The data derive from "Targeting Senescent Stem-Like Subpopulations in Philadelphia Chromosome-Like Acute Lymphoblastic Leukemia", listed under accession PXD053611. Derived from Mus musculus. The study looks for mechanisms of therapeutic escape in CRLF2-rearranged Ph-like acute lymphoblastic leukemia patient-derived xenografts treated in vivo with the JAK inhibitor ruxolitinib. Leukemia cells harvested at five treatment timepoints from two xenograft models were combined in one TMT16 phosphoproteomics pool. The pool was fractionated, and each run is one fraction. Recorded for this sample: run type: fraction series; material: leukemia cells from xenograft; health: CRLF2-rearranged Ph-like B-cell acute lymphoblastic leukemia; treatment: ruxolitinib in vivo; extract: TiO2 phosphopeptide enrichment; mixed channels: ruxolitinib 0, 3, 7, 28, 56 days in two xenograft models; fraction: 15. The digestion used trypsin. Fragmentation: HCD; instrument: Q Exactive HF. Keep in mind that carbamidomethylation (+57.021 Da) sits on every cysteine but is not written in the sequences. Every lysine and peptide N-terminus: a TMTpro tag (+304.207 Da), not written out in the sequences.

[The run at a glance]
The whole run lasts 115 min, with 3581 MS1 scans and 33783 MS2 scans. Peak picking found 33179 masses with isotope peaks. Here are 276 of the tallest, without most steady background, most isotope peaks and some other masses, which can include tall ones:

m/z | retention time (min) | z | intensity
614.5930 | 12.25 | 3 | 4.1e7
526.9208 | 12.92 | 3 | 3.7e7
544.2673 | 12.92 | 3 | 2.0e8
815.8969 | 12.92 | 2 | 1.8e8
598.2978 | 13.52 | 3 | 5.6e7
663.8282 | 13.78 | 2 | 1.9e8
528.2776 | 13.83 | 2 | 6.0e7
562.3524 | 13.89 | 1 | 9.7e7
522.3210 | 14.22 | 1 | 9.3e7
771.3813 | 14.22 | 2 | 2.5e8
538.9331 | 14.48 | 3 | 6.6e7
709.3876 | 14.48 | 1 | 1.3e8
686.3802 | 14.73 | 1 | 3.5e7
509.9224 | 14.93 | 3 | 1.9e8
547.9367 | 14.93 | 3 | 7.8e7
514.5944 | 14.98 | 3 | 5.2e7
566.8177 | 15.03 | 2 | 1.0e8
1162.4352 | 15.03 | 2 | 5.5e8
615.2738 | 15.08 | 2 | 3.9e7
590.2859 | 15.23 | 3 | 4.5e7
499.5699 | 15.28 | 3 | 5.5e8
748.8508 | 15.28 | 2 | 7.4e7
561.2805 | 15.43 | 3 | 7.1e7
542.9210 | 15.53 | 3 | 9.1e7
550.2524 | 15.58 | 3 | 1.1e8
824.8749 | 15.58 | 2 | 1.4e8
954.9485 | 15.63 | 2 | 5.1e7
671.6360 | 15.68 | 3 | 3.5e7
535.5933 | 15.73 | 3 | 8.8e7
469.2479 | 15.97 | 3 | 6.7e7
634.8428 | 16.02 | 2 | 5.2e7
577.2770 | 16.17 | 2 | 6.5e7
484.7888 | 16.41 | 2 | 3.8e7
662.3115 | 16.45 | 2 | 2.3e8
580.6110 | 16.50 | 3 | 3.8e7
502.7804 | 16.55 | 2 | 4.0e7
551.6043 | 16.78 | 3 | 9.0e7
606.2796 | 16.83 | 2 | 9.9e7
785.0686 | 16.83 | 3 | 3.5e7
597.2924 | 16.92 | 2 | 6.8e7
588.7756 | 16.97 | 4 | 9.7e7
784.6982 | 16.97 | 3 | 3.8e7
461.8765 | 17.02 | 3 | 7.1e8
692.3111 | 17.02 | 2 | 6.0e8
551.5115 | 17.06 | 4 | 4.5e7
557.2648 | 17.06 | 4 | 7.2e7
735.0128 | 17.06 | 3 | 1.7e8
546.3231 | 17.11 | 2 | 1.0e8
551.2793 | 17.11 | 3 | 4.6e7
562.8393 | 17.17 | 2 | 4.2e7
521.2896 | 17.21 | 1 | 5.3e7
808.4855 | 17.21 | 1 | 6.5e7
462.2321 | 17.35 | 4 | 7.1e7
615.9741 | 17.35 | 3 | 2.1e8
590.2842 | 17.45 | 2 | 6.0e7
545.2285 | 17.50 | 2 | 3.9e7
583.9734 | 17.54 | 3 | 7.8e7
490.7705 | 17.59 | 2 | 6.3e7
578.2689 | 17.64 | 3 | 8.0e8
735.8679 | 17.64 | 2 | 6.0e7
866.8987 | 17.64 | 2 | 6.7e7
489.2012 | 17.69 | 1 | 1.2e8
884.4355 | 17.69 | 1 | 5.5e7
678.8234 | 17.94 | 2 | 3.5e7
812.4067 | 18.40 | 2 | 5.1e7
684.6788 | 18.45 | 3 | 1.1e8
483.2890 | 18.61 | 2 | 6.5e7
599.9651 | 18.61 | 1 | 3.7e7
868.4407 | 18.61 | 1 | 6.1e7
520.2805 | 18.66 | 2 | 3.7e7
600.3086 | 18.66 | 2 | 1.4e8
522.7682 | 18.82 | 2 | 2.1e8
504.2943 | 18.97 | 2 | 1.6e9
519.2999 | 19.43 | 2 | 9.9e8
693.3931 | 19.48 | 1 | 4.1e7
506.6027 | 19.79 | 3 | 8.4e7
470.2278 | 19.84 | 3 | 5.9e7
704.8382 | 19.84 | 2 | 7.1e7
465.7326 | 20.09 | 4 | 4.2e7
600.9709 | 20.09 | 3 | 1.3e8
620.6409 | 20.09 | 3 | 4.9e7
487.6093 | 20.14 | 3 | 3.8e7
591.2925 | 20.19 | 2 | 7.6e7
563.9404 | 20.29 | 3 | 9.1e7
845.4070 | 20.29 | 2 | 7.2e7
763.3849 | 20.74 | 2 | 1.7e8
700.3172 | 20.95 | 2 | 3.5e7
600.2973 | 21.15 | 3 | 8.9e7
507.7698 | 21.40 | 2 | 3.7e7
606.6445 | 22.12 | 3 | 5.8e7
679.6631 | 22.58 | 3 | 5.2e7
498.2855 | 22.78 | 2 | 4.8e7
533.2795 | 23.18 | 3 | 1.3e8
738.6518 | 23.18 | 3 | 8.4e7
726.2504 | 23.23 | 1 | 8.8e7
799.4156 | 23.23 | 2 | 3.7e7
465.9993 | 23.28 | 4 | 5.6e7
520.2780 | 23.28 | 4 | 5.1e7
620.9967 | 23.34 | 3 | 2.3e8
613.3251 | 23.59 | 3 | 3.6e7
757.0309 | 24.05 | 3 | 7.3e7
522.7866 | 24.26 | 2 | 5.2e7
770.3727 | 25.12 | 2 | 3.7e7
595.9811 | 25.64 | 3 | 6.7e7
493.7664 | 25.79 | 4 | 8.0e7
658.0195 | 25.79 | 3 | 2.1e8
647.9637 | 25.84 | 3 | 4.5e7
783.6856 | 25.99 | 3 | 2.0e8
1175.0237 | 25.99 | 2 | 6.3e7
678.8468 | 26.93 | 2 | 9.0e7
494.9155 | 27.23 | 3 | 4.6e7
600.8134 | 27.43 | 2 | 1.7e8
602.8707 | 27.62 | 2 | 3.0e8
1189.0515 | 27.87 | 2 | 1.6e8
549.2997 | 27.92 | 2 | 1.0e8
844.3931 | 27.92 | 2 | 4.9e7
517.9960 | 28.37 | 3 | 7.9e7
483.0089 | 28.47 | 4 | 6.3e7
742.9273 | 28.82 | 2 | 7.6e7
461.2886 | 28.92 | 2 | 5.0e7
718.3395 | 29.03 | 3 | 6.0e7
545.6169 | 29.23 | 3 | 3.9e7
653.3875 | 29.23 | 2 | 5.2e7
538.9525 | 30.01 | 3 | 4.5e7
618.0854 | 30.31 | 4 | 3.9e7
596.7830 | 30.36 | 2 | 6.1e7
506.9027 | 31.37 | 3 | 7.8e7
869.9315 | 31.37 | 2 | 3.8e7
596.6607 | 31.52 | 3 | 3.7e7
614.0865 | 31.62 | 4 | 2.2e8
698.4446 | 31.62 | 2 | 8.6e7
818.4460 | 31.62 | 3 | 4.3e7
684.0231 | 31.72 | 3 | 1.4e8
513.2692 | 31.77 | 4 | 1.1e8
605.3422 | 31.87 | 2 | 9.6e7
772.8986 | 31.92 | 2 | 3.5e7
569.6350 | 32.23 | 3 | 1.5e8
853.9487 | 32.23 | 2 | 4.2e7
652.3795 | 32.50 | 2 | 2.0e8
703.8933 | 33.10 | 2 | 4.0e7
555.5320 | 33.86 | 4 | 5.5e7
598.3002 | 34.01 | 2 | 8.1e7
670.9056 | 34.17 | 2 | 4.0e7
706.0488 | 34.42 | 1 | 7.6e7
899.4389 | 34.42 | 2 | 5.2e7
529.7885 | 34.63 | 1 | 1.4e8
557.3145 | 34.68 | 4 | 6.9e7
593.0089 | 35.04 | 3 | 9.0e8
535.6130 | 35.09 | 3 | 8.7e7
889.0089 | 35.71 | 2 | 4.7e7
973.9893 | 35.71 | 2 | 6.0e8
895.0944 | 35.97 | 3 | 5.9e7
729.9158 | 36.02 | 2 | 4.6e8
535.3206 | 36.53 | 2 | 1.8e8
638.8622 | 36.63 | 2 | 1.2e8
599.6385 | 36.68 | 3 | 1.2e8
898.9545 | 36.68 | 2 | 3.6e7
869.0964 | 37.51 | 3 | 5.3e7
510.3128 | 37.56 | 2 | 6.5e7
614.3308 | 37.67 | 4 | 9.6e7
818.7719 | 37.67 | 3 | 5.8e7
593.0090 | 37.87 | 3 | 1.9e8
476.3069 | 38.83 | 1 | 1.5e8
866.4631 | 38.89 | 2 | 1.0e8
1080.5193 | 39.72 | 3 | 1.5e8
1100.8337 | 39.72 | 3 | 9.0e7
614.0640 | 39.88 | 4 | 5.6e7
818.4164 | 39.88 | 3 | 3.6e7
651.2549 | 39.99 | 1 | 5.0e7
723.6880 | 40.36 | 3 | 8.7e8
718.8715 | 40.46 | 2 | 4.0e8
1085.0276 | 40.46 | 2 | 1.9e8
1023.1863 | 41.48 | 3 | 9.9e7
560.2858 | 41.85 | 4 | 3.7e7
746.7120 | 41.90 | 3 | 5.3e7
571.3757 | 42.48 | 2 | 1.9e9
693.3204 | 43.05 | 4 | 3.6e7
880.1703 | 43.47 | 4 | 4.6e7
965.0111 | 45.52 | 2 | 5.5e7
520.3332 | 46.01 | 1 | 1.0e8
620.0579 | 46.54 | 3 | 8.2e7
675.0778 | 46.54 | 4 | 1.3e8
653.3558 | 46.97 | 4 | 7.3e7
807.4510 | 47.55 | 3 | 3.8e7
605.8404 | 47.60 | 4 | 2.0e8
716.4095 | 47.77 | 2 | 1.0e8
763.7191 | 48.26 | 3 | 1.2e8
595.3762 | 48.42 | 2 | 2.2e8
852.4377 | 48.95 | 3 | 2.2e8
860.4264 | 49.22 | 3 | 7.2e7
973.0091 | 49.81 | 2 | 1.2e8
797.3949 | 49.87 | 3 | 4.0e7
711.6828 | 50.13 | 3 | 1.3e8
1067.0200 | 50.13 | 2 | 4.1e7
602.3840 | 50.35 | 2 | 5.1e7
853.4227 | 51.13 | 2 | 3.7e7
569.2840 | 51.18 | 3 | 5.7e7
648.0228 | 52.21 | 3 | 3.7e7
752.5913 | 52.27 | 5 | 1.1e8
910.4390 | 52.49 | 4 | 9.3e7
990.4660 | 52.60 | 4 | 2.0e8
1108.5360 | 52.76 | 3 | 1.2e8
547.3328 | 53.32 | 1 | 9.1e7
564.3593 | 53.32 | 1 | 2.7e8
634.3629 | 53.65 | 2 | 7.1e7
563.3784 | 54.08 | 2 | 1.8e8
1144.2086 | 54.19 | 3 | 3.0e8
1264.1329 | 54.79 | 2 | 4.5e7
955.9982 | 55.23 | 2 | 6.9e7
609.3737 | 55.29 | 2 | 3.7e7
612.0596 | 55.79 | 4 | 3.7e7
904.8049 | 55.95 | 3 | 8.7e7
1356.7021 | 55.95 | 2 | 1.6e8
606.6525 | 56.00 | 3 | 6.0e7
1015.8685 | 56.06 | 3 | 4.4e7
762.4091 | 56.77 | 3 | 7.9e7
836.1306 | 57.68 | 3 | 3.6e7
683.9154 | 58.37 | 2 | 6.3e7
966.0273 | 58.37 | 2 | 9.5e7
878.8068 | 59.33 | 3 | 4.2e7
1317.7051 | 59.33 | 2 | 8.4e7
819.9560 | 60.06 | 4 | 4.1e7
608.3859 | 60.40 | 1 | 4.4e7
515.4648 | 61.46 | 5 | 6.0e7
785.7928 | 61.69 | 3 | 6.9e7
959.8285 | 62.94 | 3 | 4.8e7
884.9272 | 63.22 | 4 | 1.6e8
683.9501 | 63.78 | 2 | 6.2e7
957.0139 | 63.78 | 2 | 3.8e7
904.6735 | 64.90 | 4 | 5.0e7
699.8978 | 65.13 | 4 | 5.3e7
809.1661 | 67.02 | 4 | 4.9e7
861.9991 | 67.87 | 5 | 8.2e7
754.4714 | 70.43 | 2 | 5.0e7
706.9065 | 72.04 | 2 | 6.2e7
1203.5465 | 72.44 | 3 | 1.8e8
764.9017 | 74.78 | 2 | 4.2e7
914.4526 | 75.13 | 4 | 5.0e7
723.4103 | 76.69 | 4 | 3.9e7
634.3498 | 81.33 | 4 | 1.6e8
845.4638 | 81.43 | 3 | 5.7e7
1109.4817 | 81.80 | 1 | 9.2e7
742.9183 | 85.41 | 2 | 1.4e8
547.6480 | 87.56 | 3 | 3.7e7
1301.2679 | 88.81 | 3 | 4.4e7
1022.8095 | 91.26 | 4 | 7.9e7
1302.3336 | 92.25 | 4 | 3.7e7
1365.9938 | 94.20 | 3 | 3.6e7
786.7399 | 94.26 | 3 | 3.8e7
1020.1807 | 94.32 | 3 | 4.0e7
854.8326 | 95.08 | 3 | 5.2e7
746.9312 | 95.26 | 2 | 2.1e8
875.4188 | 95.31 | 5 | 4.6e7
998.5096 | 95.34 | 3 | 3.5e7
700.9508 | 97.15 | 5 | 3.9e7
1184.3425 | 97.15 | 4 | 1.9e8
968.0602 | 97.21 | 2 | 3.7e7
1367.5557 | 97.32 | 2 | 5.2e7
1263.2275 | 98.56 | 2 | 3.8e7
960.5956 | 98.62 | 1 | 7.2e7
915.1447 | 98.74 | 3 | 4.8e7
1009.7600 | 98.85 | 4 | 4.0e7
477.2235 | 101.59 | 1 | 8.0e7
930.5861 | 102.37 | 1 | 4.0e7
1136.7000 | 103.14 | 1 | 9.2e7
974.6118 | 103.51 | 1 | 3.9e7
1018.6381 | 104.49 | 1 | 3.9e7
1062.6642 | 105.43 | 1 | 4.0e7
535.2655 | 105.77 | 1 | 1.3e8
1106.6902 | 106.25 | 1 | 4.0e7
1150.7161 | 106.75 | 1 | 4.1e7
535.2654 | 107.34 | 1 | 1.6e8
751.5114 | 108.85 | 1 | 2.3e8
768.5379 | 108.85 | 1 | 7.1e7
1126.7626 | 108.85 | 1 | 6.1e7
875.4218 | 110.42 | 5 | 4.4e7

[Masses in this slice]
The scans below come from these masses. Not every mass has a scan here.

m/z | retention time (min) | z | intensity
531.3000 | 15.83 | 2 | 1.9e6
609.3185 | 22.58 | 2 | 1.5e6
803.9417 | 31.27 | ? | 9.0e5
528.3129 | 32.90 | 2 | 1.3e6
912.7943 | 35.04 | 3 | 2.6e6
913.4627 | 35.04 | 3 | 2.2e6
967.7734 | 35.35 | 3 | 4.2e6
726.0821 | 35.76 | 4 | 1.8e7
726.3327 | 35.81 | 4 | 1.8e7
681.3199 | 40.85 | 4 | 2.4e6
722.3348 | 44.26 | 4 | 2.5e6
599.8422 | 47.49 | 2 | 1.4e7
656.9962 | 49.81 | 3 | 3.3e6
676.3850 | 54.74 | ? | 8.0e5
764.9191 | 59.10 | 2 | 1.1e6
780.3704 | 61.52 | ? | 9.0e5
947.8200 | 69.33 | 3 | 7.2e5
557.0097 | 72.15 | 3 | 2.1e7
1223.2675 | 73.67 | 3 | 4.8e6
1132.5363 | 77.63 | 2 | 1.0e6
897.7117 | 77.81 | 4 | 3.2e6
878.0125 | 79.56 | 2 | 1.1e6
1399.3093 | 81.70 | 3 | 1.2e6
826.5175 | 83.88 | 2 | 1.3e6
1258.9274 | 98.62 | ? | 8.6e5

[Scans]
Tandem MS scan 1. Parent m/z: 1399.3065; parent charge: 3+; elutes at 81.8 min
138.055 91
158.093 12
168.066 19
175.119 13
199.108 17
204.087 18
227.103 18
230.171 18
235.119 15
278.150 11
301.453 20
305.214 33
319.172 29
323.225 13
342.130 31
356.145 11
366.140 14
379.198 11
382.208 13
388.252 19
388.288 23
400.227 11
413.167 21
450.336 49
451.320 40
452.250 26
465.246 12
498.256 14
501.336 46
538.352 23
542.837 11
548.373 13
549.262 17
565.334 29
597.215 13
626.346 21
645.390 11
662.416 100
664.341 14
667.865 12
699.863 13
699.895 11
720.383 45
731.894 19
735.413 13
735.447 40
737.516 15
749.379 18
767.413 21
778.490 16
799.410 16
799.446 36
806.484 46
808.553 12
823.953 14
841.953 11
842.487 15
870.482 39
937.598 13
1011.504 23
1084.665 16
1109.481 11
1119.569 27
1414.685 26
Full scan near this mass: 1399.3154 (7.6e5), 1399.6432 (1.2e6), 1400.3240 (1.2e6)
Annotation: y1 +K = 451.32, b1 +M[Oxidation] = 452.25, b2 +L = 565.33, b4 +PH = 799.45, b4++ = 400.23, b5 +A = 870.48, b9++ = 626.35, y3-H2O = 645.39, b2-CH4SO = 501.34, b4-CH4SO = 735.45, b5-CH4SO = 806.48, a5 = 842.49, whole tag = 305.21
Candidate: M[Oxidation]LPHAPGVQMQAIPEDAIPEES[Phospho]GDEDEEDPDK at M+2
Estimated probability: 0.50
Alternatives: M[Oxidation]LPHAPGVQMQ[Deamidated]AIPEDAIPEES[Phospho]GDEDEEDPDK at M+1 - 0.10

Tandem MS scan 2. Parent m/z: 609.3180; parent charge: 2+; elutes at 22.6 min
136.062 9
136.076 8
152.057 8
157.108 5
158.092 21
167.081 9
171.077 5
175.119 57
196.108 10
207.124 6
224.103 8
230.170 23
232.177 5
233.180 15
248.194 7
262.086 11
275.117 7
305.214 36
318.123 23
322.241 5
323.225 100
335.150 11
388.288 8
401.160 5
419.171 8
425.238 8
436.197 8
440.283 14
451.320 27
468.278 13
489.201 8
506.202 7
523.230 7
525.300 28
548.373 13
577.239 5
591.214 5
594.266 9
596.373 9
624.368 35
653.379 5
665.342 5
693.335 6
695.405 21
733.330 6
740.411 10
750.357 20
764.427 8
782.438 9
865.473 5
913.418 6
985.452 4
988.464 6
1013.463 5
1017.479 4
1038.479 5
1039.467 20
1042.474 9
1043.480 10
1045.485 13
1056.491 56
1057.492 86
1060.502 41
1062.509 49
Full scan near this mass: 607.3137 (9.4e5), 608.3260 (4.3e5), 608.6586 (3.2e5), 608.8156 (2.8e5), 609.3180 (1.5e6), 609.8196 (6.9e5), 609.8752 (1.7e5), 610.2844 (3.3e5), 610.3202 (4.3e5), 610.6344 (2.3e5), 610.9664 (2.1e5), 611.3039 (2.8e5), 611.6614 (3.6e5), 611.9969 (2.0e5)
Annotation: y1 +R = 175.12, y2 +C = 335.15, y3 +T = 436.20, y4 +S = 523.23, y5 +A = 594.27, y6 +V = 693.34, y7 +G = 750.36, b1 +Y = 468.28, b2 +G = 525.30, b3 +V = 624.37, b4 +A = 695.41, b5 +S = 782.44, y1-H2O = 157.11, y1-NH3 = 158.09, y2-NH3 = 318.12, y3-NH3 = 419.17, y4-NH3 = 506.20, y5-NH3 = 577.24, y7-NH3 = 733.33, b5-H2O = 764.43, b6-H2O = 865.47, a1 = 440.28, a3 = 596.37, imm(Y) = 136.08, whole tag = 305.21
Candidate: YGVASTCR
Estimated probability: 0.99

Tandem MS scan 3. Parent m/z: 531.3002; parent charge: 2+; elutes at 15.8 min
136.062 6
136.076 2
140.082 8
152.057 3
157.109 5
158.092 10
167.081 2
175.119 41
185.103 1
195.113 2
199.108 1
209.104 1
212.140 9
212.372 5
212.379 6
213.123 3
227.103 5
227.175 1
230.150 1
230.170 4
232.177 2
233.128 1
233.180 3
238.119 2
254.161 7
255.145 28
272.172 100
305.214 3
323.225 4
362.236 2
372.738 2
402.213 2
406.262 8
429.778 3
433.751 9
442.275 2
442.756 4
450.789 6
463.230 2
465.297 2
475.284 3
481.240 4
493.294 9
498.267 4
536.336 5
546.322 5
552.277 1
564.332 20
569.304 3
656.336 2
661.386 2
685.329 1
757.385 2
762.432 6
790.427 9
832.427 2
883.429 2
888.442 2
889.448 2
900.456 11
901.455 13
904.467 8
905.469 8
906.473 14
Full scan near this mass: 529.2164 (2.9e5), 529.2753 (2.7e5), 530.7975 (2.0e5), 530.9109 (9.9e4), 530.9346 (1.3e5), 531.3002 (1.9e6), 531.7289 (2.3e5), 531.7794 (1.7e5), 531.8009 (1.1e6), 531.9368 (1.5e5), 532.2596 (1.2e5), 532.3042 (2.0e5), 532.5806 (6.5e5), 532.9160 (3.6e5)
Annotation: y1 +R = 175.12, y2 +P = 272.17, y4 +PE = 498.27, y5 +A = 569.30, y6 +S = 656.34, b1 +T = 406.26, b2 +S = 493.29, b3 +A = 564.33, b4 +P = 661.39, b5 +E = 790.43, y1-H2O = 157.11, y1-NH3 = 158.09, y2-H2O = 254.16, y2-NH3 = 255.15, y4-NH3 = 481.24, y5-NH3 = 552.28, b2-H2O = 475.28, b3-H2O = 546.32, a2 = 465.30, a3 = 536.34, a5 = 762.43, PE-CO internal = 199.11, PE internal = 227.10, whole tag = 305.21
Candidate: TSAPEPR
Estimated probability: 0.85

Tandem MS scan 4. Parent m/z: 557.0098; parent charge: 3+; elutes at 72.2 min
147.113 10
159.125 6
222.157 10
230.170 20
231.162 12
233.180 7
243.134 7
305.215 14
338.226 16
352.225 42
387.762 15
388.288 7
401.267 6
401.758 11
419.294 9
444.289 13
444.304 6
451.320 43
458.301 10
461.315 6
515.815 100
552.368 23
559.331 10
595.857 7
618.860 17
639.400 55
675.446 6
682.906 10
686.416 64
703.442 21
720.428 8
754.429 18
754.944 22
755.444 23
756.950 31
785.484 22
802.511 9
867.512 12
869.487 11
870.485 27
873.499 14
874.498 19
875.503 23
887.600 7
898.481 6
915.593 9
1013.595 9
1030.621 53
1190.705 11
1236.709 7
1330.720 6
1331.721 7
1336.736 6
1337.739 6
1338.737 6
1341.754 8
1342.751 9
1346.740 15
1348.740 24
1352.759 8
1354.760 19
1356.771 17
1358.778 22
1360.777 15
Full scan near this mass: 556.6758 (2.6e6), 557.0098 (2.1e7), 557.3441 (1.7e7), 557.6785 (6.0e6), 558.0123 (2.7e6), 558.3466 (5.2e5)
Annotation: y1 +K = 451.32, y2 +T = 552.37, y3 +S = 639.40, b1 +R = 461.32, b1++ = 231.16, b6 = 1030.62, b6++ = 515.82, b7++ +S = 559.33, y8-H2O = 1190.71, y8-H2O++ = 595.86, b6-NH3 = 1013.60, whole tag = 305.22
Candidate: RIN[Deamidated]VELSTK
Estimated probability: 0.85

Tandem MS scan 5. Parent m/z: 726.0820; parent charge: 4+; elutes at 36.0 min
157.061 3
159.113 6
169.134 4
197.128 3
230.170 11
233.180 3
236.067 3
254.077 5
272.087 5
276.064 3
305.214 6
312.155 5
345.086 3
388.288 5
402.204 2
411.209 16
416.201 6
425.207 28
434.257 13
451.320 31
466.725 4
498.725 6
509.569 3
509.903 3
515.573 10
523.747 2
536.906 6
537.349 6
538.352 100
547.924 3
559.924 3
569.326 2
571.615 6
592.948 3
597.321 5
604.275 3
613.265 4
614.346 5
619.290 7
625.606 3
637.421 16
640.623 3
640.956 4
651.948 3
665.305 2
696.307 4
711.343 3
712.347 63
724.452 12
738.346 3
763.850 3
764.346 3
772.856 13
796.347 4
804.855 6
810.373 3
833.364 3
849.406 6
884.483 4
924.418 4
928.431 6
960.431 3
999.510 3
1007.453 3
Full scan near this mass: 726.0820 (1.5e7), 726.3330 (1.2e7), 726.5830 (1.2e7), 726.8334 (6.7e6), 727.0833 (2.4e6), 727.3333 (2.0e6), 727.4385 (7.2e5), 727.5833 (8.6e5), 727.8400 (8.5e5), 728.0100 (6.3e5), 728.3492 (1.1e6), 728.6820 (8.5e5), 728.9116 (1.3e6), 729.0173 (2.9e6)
Annotation: y1 +K = 451.32, y2 +S = 538.35, y3 +V = 637.42, y4 +S = 724.45, y5 +C = 884.48, y6 +D = 999.51, b1 +E = 434.26, b2 +Y = 597.32, b3 +D = 712.35, b4 +H = 849.41, b4++ = 425.21, b5++ +M[Oxidation] = 498.73, b4-H2O++ = 416.20, b11-H3PO4++ = 804.86, b14-H3PO4++ = 960.43, a2 = 569.33, PV-CO internal = 169.13, PV internal = 197.13, DC internal = 276.06, PVD internal = 312.16, whole tag = 305.21
Candidate: EYDHM[Oxidation]NGSRES[Phospho]PVDCSVSK
Estimated probability: 0.80
Alternatives: EYDHM[Oxidation]NGS[Phospho]RESPVDCSVSK - 0.20

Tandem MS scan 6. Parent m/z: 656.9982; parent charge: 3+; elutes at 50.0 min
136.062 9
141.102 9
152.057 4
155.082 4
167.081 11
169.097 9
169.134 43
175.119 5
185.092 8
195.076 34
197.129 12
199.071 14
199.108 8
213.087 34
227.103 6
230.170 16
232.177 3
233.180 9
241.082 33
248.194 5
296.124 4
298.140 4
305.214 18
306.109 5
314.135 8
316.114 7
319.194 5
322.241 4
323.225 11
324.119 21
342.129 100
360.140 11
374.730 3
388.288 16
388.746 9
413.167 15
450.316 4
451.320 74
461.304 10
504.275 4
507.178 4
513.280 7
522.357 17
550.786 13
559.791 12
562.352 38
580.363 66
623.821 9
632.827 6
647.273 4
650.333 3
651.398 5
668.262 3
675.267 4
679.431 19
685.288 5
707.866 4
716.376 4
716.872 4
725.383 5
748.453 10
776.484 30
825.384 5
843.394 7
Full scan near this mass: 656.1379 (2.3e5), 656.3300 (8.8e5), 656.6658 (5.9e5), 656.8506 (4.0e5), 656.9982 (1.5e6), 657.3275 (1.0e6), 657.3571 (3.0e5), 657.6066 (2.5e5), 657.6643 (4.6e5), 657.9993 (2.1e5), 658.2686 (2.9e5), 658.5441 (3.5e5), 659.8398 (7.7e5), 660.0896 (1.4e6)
Annotation: none
Candidate: unidentified

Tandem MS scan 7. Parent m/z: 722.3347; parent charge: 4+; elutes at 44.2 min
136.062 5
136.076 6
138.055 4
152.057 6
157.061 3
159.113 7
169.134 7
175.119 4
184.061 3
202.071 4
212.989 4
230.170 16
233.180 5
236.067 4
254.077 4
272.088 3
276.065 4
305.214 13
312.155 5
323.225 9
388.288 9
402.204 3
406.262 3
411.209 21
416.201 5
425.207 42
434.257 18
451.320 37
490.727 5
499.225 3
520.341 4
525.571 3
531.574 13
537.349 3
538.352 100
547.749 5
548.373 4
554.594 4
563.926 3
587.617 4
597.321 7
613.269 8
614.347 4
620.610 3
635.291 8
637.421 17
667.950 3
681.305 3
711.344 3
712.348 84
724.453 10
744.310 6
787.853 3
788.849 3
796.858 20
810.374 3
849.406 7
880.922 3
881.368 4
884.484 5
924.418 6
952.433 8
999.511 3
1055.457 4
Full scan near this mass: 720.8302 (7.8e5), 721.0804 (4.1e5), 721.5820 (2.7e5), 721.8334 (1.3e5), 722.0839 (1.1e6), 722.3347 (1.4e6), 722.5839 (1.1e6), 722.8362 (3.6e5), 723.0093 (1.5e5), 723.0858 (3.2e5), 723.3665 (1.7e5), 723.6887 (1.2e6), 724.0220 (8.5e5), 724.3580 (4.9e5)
Annotation: y1 +K = 451.32, y2 +S = 538.35, y3 +V = 637.42, y4 +S = 724.45, y5 +C = 884.48, y6 +D = 999.51, b1 +E = 434.26, b2 +Y = 597.32, b3 +D = 712.35, b4 +H = 849.41, b4++ = 425.21, b5++ +M = 490.73, b6++ +N = 547.75, b14+++ = 667.95, y2-H2O = 520.34, b4-H2O++ = 416.20, b11-H3PO4++ = 796.86, b14-H3PO4++ = 952.43, a1 = 406.26, DC internal = 276.07, PVD internal = 312.16, imm(Y) = 136.08, whole tag = 305.21
Candidate: EYDHMNGSRES[Phospho]PVDCSVSK at M+1
Estimated probability: 0.85
Alternatives: EYDHMNGS[Phospho]RESPVDCSVSK at M+1 - 0.15

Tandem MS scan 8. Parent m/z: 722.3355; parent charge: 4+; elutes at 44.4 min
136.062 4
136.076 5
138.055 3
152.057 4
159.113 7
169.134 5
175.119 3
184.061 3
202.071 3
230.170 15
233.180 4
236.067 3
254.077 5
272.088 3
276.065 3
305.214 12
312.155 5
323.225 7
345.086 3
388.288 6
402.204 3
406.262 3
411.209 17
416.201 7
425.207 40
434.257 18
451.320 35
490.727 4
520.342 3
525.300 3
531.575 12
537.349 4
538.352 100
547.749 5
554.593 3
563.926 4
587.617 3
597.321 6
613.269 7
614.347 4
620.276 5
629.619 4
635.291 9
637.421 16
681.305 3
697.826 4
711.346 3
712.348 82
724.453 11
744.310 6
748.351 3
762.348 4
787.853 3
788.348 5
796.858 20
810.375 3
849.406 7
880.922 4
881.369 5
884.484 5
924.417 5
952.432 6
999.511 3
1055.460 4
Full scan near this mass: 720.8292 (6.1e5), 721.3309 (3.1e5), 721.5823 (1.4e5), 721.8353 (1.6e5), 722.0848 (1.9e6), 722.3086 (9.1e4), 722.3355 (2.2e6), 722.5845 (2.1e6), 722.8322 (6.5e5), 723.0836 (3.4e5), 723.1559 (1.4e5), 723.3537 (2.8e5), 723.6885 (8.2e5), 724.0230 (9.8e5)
Annotation: y1 +K = 451.32, y2 +S = 538.35, y3 +V = 637.42, y4 +S = 724.45, y5 +C = 884.48, y6 +D = 999.51, b1 +E = 434.26, b2 +Y = 597.32, b3 +D = 712.35, b4 +H = 849.41, b4++ = 425.21, b5++ +M = 490.73, b6++ +N = 547.75, b9++ +GSR = 697.83, b10++ +E = 762.35, y2-H2O = 520.34, b4-H2O++ = 416.20, b11-H3PO4++ = 796.86, b14-H3PO4++ = 952.43, a1 = 406.26, DC internal = 276.07, PVD internal = 312.16, imm(Y) = 136.08, whole tag = 305.21
Candidate: EYDHMNGSRES[Phospho]PVDCSVSK at M+1
Estimated probability: 0.99

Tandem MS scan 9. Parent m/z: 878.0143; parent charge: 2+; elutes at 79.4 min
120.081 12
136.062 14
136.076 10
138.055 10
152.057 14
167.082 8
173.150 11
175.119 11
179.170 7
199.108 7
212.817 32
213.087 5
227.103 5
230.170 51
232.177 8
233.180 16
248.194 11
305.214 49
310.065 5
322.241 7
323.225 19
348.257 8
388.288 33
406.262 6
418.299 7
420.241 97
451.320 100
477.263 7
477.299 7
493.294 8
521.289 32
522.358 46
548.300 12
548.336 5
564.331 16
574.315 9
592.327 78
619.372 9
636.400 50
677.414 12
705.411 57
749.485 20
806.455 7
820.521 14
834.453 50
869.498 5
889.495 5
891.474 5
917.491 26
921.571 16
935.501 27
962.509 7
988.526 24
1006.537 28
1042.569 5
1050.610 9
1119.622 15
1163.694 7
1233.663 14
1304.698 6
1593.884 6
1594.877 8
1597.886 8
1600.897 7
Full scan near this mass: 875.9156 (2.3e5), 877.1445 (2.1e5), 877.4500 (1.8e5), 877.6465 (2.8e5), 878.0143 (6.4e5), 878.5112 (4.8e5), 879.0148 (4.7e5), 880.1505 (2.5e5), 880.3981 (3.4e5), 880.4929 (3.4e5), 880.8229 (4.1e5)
Annotation: y1 +K = 451.32, y2 +A = 522.36, y3 +N = 636.40, y4 +L = 749.49, y5 +A = 820.52, y6 +T = 921.57, y7 +E = 1050.61, y8 +L = 1163.69, b1 +D = 420.24, b2 +T = 521.29, b3 +A = 592.33, b4 +L = 705.41, b5 +E = 834.45, b6 +T = 935.50, b7 +A = 1006.54, b8 +L = 1119.62, b9 +N = 1233.66, b10 +A = 1304.70, y3-NH3 = 619.37, b3-H2O = 574.32, b6-H2O = 917.49, b7-H2O = 988.53, a2 = 493.29, a3 = 564.33, a4 = 677.41, a5 = 806.46, p-NH3++ = 869.50, whole tag = 305.21
Candidate: DTALETALNAK
Estimated probability: 0.99

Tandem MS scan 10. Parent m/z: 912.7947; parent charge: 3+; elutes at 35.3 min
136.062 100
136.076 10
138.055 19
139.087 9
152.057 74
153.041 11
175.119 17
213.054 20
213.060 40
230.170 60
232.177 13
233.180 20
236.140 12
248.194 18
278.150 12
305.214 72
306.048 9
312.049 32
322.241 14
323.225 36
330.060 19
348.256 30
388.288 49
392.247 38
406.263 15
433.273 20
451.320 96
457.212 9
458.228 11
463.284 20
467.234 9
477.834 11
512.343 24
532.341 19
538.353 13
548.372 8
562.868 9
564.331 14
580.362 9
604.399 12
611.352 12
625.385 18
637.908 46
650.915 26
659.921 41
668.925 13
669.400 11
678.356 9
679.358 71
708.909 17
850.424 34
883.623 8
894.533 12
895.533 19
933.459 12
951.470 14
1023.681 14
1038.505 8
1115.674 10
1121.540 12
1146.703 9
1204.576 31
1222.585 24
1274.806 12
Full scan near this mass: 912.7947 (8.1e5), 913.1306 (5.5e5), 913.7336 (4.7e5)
Annotation: y1 +K = 451.32, y2 +K = 883.62, y3++ +A = 477.83, y7++ = 708.91, b1 +S = 392.25, b2 +A = 463.28, b3 +T = 564.33, b4 +D = 679.36, b6 +GN = 850.42, b7 +T = 951.47, b8 +S = 1038.51, y4-H3PO4 = 1023.68, y4-H3PO4++ = 512.34, y5-H3PO4++ = 562.87, y7-H3PO4++ = 659.92, b7-H2O = 933.46, b9-H2O = 1121.54, b10-H3PO4 = 1222.59, whole tag = 305.21
Candidate: SATDGNTSTT[Phospho]PPTS[Phospho]AKK
Estimated probability: 0.60
Alternatives: SATDGNTST[Phospho]TPPTS[Phospho]AKK - 0.30

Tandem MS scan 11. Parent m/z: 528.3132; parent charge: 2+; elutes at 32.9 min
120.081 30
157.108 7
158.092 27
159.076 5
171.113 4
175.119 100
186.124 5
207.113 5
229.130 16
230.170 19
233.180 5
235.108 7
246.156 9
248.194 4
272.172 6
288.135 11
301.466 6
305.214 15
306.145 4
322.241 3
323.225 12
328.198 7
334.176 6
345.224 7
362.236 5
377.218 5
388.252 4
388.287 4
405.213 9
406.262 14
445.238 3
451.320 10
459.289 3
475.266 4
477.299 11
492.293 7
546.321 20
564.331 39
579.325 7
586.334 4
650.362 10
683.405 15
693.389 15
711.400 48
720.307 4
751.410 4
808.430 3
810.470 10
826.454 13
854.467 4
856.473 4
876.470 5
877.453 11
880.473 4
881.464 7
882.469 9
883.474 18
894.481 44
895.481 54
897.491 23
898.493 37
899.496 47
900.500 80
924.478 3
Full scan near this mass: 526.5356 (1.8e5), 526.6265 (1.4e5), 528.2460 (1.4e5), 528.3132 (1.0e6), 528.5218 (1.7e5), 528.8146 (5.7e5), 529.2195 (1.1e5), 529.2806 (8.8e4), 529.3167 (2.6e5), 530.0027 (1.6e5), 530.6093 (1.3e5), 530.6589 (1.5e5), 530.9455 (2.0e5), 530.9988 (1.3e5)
Annotation: y1 +R = 175.12, y2 +A = 246.16, y3 +V = 345.22, y4 +F = 492.29, y5 +S = 579.33, y6 +A = 650.36, b1 +T = 406.26, b2 +A = 477.30, b3 +S = 564.33, b4 +F = 711.40, b5 +V = 810.47, y1-H2O = 157.11, y1-NH3 = 158.09, y2-NH3 = 229.13, y3-NH3 = 328.20, y4-NH3 = 475.27, b2-H2O = 459.29, b3-H2O = 546.32, b4-H2O = 693.39, a4 = 683.41, AS internal = 159.08, VA internal = 171.11, SF-CO internal = 207.11, SF internal = 235.11, ASF-H2O internal = 288.14, ASF internal = 306.15, SFV internal = 334.18, ASFV internal = 405.21, imm(F) = 120.08, whole tag = 305.21
Candidate: TASFVAR
Estimated probability: 0.99

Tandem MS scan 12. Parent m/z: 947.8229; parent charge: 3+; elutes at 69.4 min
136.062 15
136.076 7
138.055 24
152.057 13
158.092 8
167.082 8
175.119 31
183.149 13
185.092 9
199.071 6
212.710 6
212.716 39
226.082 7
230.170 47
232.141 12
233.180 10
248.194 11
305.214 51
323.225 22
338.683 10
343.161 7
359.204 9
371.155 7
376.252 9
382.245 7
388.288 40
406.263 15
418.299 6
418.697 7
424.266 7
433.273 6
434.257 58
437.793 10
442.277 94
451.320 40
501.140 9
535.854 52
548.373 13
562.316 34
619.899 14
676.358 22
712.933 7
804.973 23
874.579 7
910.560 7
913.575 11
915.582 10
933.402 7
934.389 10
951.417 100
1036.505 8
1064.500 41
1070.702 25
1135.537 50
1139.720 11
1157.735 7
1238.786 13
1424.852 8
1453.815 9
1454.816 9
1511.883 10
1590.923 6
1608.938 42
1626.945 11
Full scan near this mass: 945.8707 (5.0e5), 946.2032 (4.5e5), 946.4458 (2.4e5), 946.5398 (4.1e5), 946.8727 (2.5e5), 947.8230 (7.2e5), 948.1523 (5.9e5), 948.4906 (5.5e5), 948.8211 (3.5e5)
Annotation: y1 +R = 175.12, y2 +G = 232.14, y4 +PL = 442.28, y5 +K = 874.58, y5++ = 437.79, y7 +PV = 1070.70, y7++ = 535.85, b1 +E = 434.26, b2 +Q = 562.32, b3 +N = 676.36, b5 +CD = 951.42, b6 +L = 1064.50, b7 +A = 1135.54, y1-NH3 = 158.09, y4-H2O = 424.27, y8-H3PO4 = 1139.72, y9-H3PO4 = 1238.79, y9-H3PO4++ = 619.90, y11-H3PO4 = 1424.85, y11-H3PO4++ = 712.93, y12-H3PO4 = 1511.88, y13-H3PO4 = 1608.94, y13-H3PO4++ = 804.97, b5-H2O = 933.40, b5-NH3 = 934.39, a1 = 406.26, a6 = 1036.51, PS-H2O internal = 167.08, PS internal = 185.09, PSGE internal = 371.16, whole tag = 305.21
Candidate: EQNCDLAPSGEVS[Phospho]PVKPLGR
Estimated probability: 0.99

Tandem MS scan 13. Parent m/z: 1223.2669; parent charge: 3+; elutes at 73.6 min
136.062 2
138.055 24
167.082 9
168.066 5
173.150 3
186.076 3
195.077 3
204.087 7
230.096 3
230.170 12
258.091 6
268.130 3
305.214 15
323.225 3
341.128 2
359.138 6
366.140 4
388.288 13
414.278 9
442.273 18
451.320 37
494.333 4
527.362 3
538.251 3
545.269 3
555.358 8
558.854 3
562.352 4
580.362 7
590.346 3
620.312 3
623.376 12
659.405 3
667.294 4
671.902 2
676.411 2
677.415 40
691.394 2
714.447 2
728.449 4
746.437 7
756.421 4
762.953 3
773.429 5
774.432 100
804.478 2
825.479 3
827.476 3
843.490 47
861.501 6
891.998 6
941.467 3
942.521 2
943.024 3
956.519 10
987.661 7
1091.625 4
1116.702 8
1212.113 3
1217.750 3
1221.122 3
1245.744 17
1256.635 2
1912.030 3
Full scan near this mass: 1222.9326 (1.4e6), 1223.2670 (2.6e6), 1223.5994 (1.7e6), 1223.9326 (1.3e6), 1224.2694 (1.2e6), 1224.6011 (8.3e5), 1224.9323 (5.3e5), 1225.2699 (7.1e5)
Annotation: y1 +K = 451.32, y2 +E = 580.36, y3 +P = 677.42, y5 +PS[Phospho] = 941.47, b1 +H = 442.27, b2 +I = 555.36, b3 +K = 987.66, b3++ = 494.33, b4 +E = 1116.70, b4++ = 558.85, b5 +E = 1245.74, b5++ = 623.38, b6++ +P = 671.90, b7++ +L = 728.45, y2-H2O = 562.35, y3-H2O = 659.41, y4-H3PO4 = 746.44, y5-H3PO4 = 843.49, b8-H3PO4++ = 762.95, b9-H3PO4++ = 827.48, b10-H3PO4++ = 892.00, b11-H3PO4 = 1912.03, b11-H3PO4++ = 956.52, a1 = 414.28, a2 = 527.36, a5 = 1217.75, PC-CO internal = 230.10, PC internal = 258.09, PCT-H2O internal = 341.13, PCT internal = 359.14, KEE internal = 691.39, IKEE internal = 804.48, whole tag = 305.21
Candidate: HIKEEPLS[Phospho]EEEPCTSTAVPS[Phospho]PEK at M+1
Estimated probability: 0.99

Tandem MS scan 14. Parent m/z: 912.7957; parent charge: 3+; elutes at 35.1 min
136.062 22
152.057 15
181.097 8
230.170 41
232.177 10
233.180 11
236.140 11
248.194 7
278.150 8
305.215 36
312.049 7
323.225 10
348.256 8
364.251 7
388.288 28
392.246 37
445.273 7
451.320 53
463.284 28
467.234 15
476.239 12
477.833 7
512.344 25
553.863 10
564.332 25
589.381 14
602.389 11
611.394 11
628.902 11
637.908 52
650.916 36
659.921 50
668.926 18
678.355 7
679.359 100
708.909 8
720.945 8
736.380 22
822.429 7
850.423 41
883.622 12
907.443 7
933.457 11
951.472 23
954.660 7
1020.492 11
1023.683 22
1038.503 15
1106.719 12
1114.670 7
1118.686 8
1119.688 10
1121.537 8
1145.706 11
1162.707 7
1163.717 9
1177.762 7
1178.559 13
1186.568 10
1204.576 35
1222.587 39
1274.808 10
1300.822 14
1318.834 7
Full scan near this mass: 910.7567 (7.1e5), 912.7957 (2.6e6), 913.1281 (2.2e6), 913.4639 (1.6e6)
Annotation: y1 +K = 451.32, y2 +K = 883.62, y3 +A = 954.66, y3++ = 477.83, y7++ = 708.91, b1 +S = 392.25, b2 +A = 463.28, b3 +T = 564.33, b4 +D = 679.36, b5 +G = 736.38, b6 +N = 850.42, b7 +T = 951.47, b8 +S = 1038.50, y4-H3PO4 = 1023.68, y4-H3PO4++ = 512.34, y6-H3PO4++ = 611.39, y7-H3PO4 = 1318.83, y7-H3PO4++ = 659.92, b2-H2O = 445.27, b7-H2O = 933.46, b8-H2O = 1020.49, b9-H2O = 1121.54, b10-H3PO4 = 1222.59, a1 = 364.25, a6 = 822.43, whole tag = 305.22
Candidate: SATDGNTSTT[Phospho]PPTS[Phospho]AKK
Estimated probability: 0.85
Alternatives: SATDGNTST[Phospho]TPPTS[Phospho]AKK - 0.10

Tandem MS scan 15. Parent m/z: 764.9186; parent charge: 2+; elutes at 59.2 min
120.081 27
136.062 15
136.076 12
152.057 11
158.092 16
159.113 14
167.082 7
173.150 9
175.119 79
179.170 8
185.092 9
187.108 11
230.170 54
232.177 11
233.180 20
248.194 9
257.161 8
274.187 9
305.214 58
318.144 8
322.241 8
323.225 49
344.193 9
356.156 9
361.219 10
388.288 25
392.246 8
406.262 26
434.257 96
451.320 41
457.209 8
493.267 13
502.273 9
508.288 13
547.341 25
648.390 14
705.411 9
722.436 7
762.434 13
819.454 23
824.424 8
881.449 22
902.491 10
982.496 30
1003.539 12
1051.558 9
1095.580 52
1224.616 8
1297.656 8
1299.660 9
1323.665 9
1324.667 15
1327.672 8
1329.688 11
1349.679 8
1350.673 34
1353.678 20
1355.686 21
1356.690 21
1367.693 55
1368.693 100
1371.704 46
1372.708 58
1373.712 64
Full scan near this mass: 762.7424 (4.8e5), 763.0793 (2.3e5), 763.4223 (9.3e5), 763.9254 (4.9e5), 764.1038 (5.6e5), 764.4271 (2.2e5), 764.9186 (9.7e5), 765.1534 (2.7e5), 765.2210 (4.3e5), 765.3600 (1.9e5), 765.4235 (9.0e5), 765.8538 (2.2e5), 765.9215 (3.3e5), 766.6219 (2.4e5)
Annotation: y1 +R = 175.12, y2 +V = 274.19, y3 +S = 361.22, y4 +F = 508.29, y8 = 824.42, y9 +G = 881.45, y10 +T = 982.50, y11 +L = 1095.58, b1 +E = 434.26, b2 +L = 547.34, b3 +T = 648.39, b4 +G = 705.41, b5 +G = 762.43, y1-NH3 = 158.09, y2-NH3 = 257.16, y3-NH3 = 344.19, b7-H2O = 902.49, b8-H2O = 1003.54, a1 = 406.26, imm(F) = 120.08, whole tag = 305.21
Candidate: ELTGGSATFSVR
Estimated probability: 0.99

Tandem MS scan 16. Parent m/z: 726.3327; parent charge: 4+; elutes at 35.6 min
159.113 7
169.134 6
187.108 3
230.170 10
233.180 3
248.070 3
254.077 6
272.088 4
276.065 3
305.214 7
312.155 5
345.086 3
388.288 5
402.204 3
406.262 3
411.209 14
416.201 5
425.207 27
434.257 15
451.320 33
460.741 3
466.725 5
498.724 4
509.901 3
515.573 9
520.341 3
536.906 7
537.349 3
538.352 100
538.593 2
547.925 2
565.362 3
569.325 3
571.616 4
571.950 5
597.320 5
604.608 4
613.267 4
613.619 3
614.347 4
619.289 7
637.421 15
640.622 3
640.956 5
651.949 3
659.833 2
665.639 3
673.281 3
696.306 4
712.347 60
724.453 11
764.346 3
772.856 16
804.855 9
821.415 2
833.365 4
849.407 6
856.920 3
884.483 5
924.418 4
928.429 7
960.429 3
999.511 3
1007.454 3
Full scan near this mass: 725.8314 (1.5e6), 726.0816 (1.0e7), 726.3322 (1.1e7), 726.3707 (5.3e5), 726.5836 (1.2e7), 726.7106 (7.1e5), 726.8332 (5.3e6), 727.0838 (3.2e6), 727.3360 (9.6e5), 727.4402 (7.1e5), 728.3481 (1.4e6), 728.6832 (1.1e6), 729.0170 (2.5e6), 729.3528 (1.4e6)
Annotation: y1 +K = 451.32, y2 +S = 538.35, y3 +V = 637.42, y4 +S = 724.45, y5 +C = 884.48, y6 +D = 999.51, b1 +E = 434.26, b2 +Y = 597.32, b3 +D = 712.35, b4 +H = 849.41, b4++ = 425.21, b5++ +M[Oxidation] = 498.72, b14+++ = 673.28, y2-H2O = 520.34, b4-H2O++ = 416.20, b11-H3PO4++ = 804.86, b14-H3PO4++ = 960.43, a1 = 406.26, a2 = 569.33, a4 = 821.42, SV-CO internal = 159.11, SV internal = 187.11, CS internal = 248.07, DC internal = 276.07, PVD internal = 312.16, whole tag = 305.21
Candidate: EYDHM[Oxidation]NGSRES[Phospho]PVDCSVSK at M+1
Estimated probability: 0.80
Alternatives: EYDHM[Oxidation]NGS[Phospho]RESPVDCSVSK at M+1 - 0.20

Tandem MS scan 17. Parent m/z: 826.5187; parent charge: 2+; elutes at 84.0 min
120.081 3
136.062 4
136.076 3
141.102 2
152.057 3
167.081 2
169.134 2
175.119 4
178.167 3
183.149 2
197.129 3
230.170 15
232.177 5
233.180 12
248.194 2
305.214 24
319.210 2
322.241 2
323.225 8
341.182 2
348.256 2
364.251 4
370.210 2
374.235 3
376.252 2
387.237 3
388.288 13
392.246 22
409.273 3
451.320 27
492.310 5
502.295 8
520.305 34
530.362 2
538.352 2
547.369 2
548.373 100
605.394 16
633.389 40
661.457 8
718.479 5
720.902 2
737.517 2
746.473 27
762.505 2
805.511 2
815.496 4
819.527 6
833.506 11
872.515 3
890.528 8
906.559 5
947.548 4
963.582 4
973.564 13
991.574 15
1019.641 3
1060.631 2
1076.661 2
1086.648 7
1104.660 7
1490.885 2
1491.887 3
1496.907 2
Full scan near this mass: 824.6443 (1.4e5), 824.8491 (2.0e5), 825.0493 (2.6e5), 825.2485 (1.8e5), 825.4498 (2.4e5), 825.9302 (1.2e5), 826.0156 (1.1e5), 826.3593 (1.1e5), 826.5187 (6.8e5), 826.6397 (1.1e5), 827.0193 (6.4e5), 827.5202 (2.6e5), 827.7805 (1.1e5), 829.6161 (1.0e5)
Annotation: y1 +K = 451.32, y2 +P = 548.37, y3 +L = 661.46, y4 +T = 762.51, y5 +G = 819.53, y6 +S = 906.56, y7 +L = 1019.64, b1 +S = 392.25, b2 +Q = 520.31, b3 +L = 633.39, b4 +L = 746.47, b5 +S = 833.51, b6 +G = 890.53, b7 +T = 991.57, b8 +L = 1104.66, y2-H2O = 530.36, b2-H2O = 502.30, b5-H2O = 815.50, b6-H2O = 872.52, b7-H2O = 973.56, b8-H2O = 1086.65, a1 = 364.25, a2 = 492.31, a3 = 605.39, a4 = 718.48, a5 = 805.51, a7 = 963.58, a8 = 1076.66, whole tag = 305.21
Candidate: SQLLSGTLPK
Estimated probability: 0.50
Alternatives: SQILSGTLPK - 0.50

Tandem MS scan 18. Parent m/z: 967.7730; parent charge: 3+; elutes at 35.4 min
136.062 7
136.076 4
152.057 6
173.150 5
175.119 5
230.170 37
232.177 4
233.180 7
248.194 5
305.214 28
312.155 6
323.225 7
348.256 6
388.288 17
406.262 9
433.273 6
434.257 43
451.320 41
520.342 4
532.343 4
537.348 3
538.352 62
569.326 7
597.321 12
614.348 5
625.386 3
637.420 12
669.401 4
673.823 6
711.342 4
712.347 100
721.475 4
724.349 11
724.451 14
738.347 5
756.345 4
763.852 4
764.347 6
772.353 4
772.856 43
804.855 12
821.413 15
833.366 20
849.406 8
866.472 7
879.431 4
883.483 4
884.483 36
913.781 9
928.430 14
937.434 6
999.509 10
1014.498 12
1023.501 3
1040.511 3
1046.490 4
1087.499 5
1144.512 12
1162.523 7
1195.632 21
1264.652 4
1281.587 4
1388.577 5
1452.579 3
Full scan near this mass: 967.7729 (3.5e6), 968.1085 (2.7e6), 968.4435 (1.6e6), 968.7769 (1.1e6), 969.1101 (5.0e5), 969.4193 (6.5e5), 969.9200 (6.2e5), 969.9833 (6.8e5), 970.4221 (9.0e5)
Annotation: y1 +K = 451.32, y2 +S = 538.35, y3 +V = 637.42, y4 +S = 724.45, y5 +C = 884.48, y6 +D = 999.51, y8 +PV = 1195.63, b1 +E = 434.26, b2 +Y = 597.32, b3 +D = 712.35, b4 +H = 849.41, y2-H2O = 520.34, y5-H2O = 866.47, y9-H3PO4 = 1264.65, y16-H3PO4++ = 1046.49, b11-H3PO4++ = 804.86, a1 = 406.26, a2 = 569.33, a4 = 821.41, PVD internal = 312.16, imm(Y) = 136.08, whole tag = 305.21
Candidate: EYDHM[Oxidation]NGSRES[Phospho]PVDCSVSK
Estimated probability: 0.90
Alternatives: EYDHM[Oxidation]NGS[Phospho]RESPVDCSVSK - 0.05

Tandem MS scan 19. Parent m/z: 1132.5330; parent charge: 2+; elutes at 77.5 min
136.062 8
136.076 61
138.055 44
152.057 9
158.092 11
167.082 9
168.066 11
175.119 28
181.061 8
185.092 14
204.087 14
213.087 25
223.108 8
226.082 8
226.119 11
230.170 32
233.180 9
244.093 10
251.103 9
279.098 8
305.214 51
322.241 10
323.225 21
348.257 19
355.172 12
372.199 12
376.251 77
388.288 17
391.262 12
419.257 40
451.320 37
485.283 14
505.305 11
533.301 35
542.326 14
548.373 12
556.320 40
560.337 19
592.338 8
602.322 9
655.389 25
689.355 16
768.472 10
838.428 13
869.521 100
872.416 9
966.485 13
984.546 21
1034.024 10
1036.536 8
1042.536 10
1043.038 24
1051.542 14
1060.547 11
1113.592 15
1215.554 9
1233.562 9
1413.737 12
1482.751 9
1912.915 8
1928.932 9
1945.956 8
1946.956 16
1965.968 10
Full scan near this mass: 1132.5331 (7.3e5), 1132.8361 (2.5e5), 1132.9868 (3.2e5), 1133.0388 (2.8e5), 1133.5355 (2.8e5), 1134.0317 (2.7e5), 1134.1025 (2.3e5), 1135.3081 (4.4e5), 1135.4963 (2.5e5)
Annotation: y1 +R = 175.12, b1 +N = 419.26, b2 +N = 533.30, y1-NH3 = 158.09, y3-CH4SO = 372.20, y4-CH4SO = 485.28, y5-CH4SO = 556.32, y6-CH4SO = 655.39, y7-CH4SO = 768.47, y8-CH4SO = 869.52, y9-CH4SO = 984.55, y10-CH4SO = 1113.59, y13-CH4SO = 1413.74, b3-H3PO4 = 602.32, b4-H3PO4 = 689.36, b9-H3PO4 = 1233.56, a1 = 391.26, a2 = 505.31, whole tag = 305.21
Candidate: NNS[Phospho]SSNVEDTIVALNM[Oxidation]R
Estimated probability: 0.40
Alternatives: NNSS[Phospho]SNVEDTIVALNM[Oxidation]R - 0.30; NNSSS[Phospho]NVEDTIVALNM[Oxidation]R - 0.15

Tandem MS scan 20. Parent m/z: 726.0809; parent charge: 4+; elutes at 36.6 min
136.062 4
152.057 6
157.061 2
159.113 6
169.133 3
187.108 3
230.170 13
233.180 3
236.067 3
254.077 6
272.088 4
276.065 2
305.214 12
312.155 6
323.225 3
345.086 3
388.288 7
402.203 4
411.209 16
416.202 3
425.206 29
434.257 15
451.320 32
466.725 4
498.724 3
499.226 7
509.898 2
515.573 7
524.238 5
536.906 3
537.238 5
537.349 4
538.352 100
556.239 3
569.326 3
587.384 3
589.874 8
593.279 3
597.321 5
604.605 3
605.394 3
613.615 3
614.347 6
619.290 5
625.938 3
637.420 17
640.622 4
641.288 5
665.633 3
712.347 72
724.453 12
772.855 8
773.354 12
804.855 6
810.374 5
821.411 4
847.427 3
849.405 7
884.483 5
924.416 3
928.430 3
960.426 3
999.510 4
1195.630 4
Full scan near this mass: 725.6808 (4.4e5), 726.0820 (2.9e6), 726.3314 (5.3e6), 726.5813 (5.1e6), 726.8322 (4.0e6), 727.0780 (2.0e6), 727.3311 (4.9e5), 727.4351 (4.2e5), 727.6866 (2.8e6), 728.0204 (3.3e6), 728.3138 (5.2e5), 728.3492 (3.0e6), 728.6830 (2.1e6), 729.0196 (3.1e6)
Same neutral mass as scan 18, in a different charge state. Shared peaks include that scan's b4, y1, y2, y3, y4, y5, y6 and y8.
Annotation: y1 +K = 451.32, y2 +S = 538.35, y3 +V = 637.42, y4 +S = 724.45, y5 +C = 884.48, y6 +D = 999.51, y8 +PV = 1195.63, b1 +E = 434.26, b2 +Y = 597.32, b3 +D = 712.35, b4 +H = 849.41, b4++ = 425.21, b5++ +M[Oxidation] = 498.72, y13-H3PO4++ = 847.43, b4-H2O++ = 416.20, b11-H3PO4++ = 804.86, b14-H3PO4++ = 960.43, a2 = 569.33, a4 = 821.41, SV-CO internal = 159.11, SV internal = 187.11, DC internal = 276.07, PVD internal = 312.16, whole tag = 305.21
Candidate: EYDHM[Oxidation]NGSRES[Phospho]PVDCSVSK
Estimated probability: 0.80
Alternatives: EYDHM[Oxidation]NGS[Phospho]RESPVDCSVSK - 0.20

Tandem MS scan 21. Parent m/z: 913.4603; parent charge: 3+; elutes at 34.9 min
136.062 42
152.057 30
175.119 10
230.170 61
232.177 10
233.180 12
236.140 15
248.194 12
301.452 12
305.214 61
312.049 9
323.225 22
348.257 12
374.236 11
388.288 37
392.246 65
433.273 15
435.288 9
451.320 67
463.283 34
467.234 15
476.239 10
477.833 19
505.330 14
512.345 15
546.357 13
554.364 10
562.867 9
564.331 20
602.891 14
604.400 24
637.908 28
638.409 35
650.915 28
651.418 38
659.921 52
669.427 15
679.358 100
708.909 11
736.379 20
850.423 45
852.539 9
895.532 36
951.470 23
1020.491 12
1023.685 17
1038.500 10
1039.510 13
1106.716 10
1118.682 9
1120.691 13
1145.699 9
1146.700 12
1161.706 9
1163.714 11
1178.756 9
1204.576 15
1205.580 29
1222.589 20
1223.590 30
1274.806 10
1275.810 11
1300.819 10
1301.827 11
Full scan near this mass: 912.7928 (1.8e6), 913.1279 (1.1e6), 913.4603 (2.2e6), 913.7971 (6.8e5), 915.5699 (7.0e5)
Annotation: y1 +K = 451.32, y3++ +AK = 477.83, y7++ = 708.91, b1 +S = 392.25, b2 +A = 463.28, b3 +T = 564.33, b4 +D = 679.36, b5 +G = 736.38, b6 +N = 850.42, b7 +T = 951.47, b8 +S = 1038.50, y4-H3PO4 = 1023.69, y4-H3PO4++ = 512.35, y5-H3PO4++ = 562.87, y7-H3PO4++ = 659.92, b8-H2O = 1020.49, b10-H3PO4 = 1222.59, a2 = 435.29, whole tag = 305.21, b8 iso1 = 1039.51, b10-H3PO4 iso1 = 1223.59
Candidate: SATDGNTSTT[Phospho]PPTS[Phospho]AKK at M+2
Estimated probability: 0.80
Alternatives: SATDGNTST[Phospho]TPPTS[Phospho]AKK at M+2 - 0.15

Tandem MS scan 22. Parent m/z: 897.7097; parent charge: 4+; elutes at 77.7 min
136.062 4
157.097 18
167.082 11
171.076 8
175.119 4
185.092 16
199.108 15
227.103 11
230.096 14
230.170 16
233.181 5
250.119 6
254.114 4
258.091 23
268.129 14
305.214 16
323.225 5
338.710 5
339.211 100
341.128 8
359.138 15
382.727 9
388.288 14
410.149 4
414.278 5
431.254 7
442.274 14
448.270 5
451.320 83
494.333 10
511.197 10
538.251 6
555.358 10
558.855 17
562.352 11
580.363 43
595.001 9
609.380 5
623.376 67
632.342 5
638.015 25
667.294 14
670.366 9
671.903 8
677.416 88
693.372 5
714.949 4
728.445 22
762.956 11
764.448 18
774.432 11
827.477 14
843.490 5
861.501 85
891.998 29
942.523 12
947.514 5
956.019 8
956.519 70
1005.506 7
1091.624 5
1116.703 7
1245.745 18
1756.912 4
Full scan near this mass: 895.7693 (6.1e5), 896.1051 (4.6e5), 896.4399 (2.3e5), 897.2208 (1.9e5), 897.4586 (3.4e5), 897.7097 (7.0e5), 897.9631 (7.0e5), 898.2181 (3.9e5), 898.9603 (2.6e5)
Annotation: y1 +K = 451.32, y2 +E = 580.36, y3 +P = 677.42, y3++ = 339.21, y4 +S = 764.45, y4++ = 382.73, y5 +P = 861.50, y5++ = 431.25, b1 +H = 442.27, b2 +I = 555.36, b3++ +K = 494.33, b4 +E = 1116.70, b4++ = 558.86, b5 +E = 1245.75, b5++ = 623.38, b6++ +P = 671.90, b6+++ = 448.27, b7++ +L = 728.45, b11++ = 1005.51, y2-H2O = 562.35, y5-H2O = 843.49, b8-H3PO4++ = 762.96, b9-H3PO4++ = 827.48, b10-H3PO4++ = 892.00, b11-H3PO4++ = 956.52, a1 = 414.28, PS-CO internal = 157.10, PS-H2O internal = 167.08, PS internal = 185.09, EP-CO internal = 199.11, EP internal = 227.10, PC-CO internal = 230.10, PC internal = 258.09, PCT-H2O internal = 341.13, PCT internal = 359.14, whole tag = 305.21
Candidate: HIKEEPLS[Phospho]EEEPCTSTAVPSPEK at M+1
Estimated probability: 0.99

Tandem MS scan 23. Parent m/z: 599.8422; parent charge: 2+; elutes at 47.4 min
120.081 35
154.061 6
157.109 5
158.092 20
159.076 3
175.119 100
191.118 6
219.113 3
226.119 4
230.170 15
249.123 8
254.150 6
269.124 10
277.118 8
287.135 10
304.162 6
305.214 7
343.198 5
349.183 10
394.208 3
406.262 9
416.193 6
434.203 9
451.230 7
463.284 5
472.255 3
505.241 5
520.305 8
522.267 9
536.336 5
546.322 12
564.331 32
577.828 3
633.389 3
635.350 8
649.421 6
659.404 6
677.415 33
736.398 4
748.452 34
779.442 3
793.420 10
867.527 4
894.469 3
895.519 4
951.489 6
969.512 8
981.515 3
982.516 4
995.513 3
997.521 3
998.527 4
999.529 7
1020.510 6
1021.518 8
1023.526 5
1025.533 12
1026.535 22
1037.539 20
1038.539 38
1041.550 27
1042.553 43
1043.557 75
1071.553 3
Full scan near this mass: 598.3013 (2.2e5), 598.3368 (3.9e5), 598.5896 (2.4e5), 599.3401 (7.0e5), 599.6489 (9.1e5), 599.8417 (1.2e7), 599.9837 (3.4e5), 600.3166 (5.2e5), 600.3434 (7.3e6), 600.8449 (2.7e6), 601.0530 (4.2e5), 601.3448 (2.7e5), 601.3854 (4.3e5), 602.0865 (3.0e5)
Annotation: y1 +R = 175.12, y2 +E = 304.16, y3 +F = 451.23, y4 +A = 522.27, y5 +L = 635.35, y6 +T = 736.40, y7 +G = 793.42, b1 +T = 406.26, b2 +G = 463.28, b3 +T = 564.33, b4 +L = 677.42, b5 +A = 748.45, b6 +F = 895.52, y1-H2O = 157.11, y1-NH3 = 158.09, y2-NH3 = 287.14, y3-NH3 = 434.20, y4-NH3 = 505.24, b3-H2O = 546.32, b4-H2O = 659.40, a3 = 536.34, a4 = 649.42, a6 = 867.53, GT internal = 159.08, AF-CO internal = 191.12, AF internal = 219.11, FE-CO internal = 249.12, FE internal = 277.12, GTLA internal = 343.20, imm(F) = 120.08, whole tag = 305.21
Candidate: TGTLAFER
Estimated probability: 0.99

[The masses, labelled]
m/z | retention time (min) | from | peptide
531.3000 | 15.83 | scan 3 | TSAPEPR
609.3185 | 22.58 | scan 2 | YGVASTCR
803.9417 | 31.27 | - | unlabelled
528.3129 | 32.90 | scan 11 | TASFVAR
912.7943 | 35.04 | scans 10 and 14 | SATDGNTSTT[Phospho]PPTS[Phospho]AKK (site uncertain)
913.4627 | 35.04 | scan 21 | SATDGNTSTT[Phospho]PPTS[Phospho]AKK at M+2 (site uncertain)
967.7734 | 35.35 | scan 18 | EYDHM[Oxidation]NGSRES[Phospho]PVDCSVSK (site uncertain)
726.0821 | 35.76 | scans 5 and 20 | EYDHM[Oxidation]NGSRES[Phospho]PVDCSVSK (site uncertain)
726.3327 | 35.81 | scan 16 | EYDHM[Oxidation]NGSRES[Phospho]PVDCSVSK at M+1 (site uncertain)
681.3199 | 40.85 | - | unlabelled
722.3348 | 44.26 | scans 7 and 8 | EYDHMNGSRES[Phospho]PVDCSVSK at M+1
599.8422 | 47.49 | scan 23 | TGTLAFER
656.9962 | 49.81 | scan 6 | unlabelled
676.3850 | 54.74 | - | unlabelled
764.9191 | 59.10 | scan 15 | ELTGGSATFSVR
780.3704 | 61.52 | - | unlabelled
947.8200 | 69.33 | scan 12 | EQNCDLAPSGEVS[Phospho]PVKPLGR
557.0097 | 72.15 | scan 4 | RIN[Deamidated]VELSTK
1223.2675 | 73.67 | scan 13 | HIKEEPLS[Phospho]EEEPCTSTAVPS[Phospho]PEK at M+1
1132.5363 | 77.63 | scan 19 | NNS[Phospho]SSNVEDTIVALNM[Oxidation]R (site uncertain)
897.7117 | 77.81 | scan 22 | HIKEEPLS[Phospho]EEEPCTSTAVPSPEK at M+1
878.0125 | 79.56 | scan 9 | DTALETALNAK
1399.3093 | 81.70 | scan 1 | M[Oxidation]LPHAPGVQMQAIPEDAIPEES[Phospho]GDEDEEDPDK at M+2 (only a guess)
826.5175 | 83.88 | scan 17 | SQLLSGTLPK (I or L uncertain)
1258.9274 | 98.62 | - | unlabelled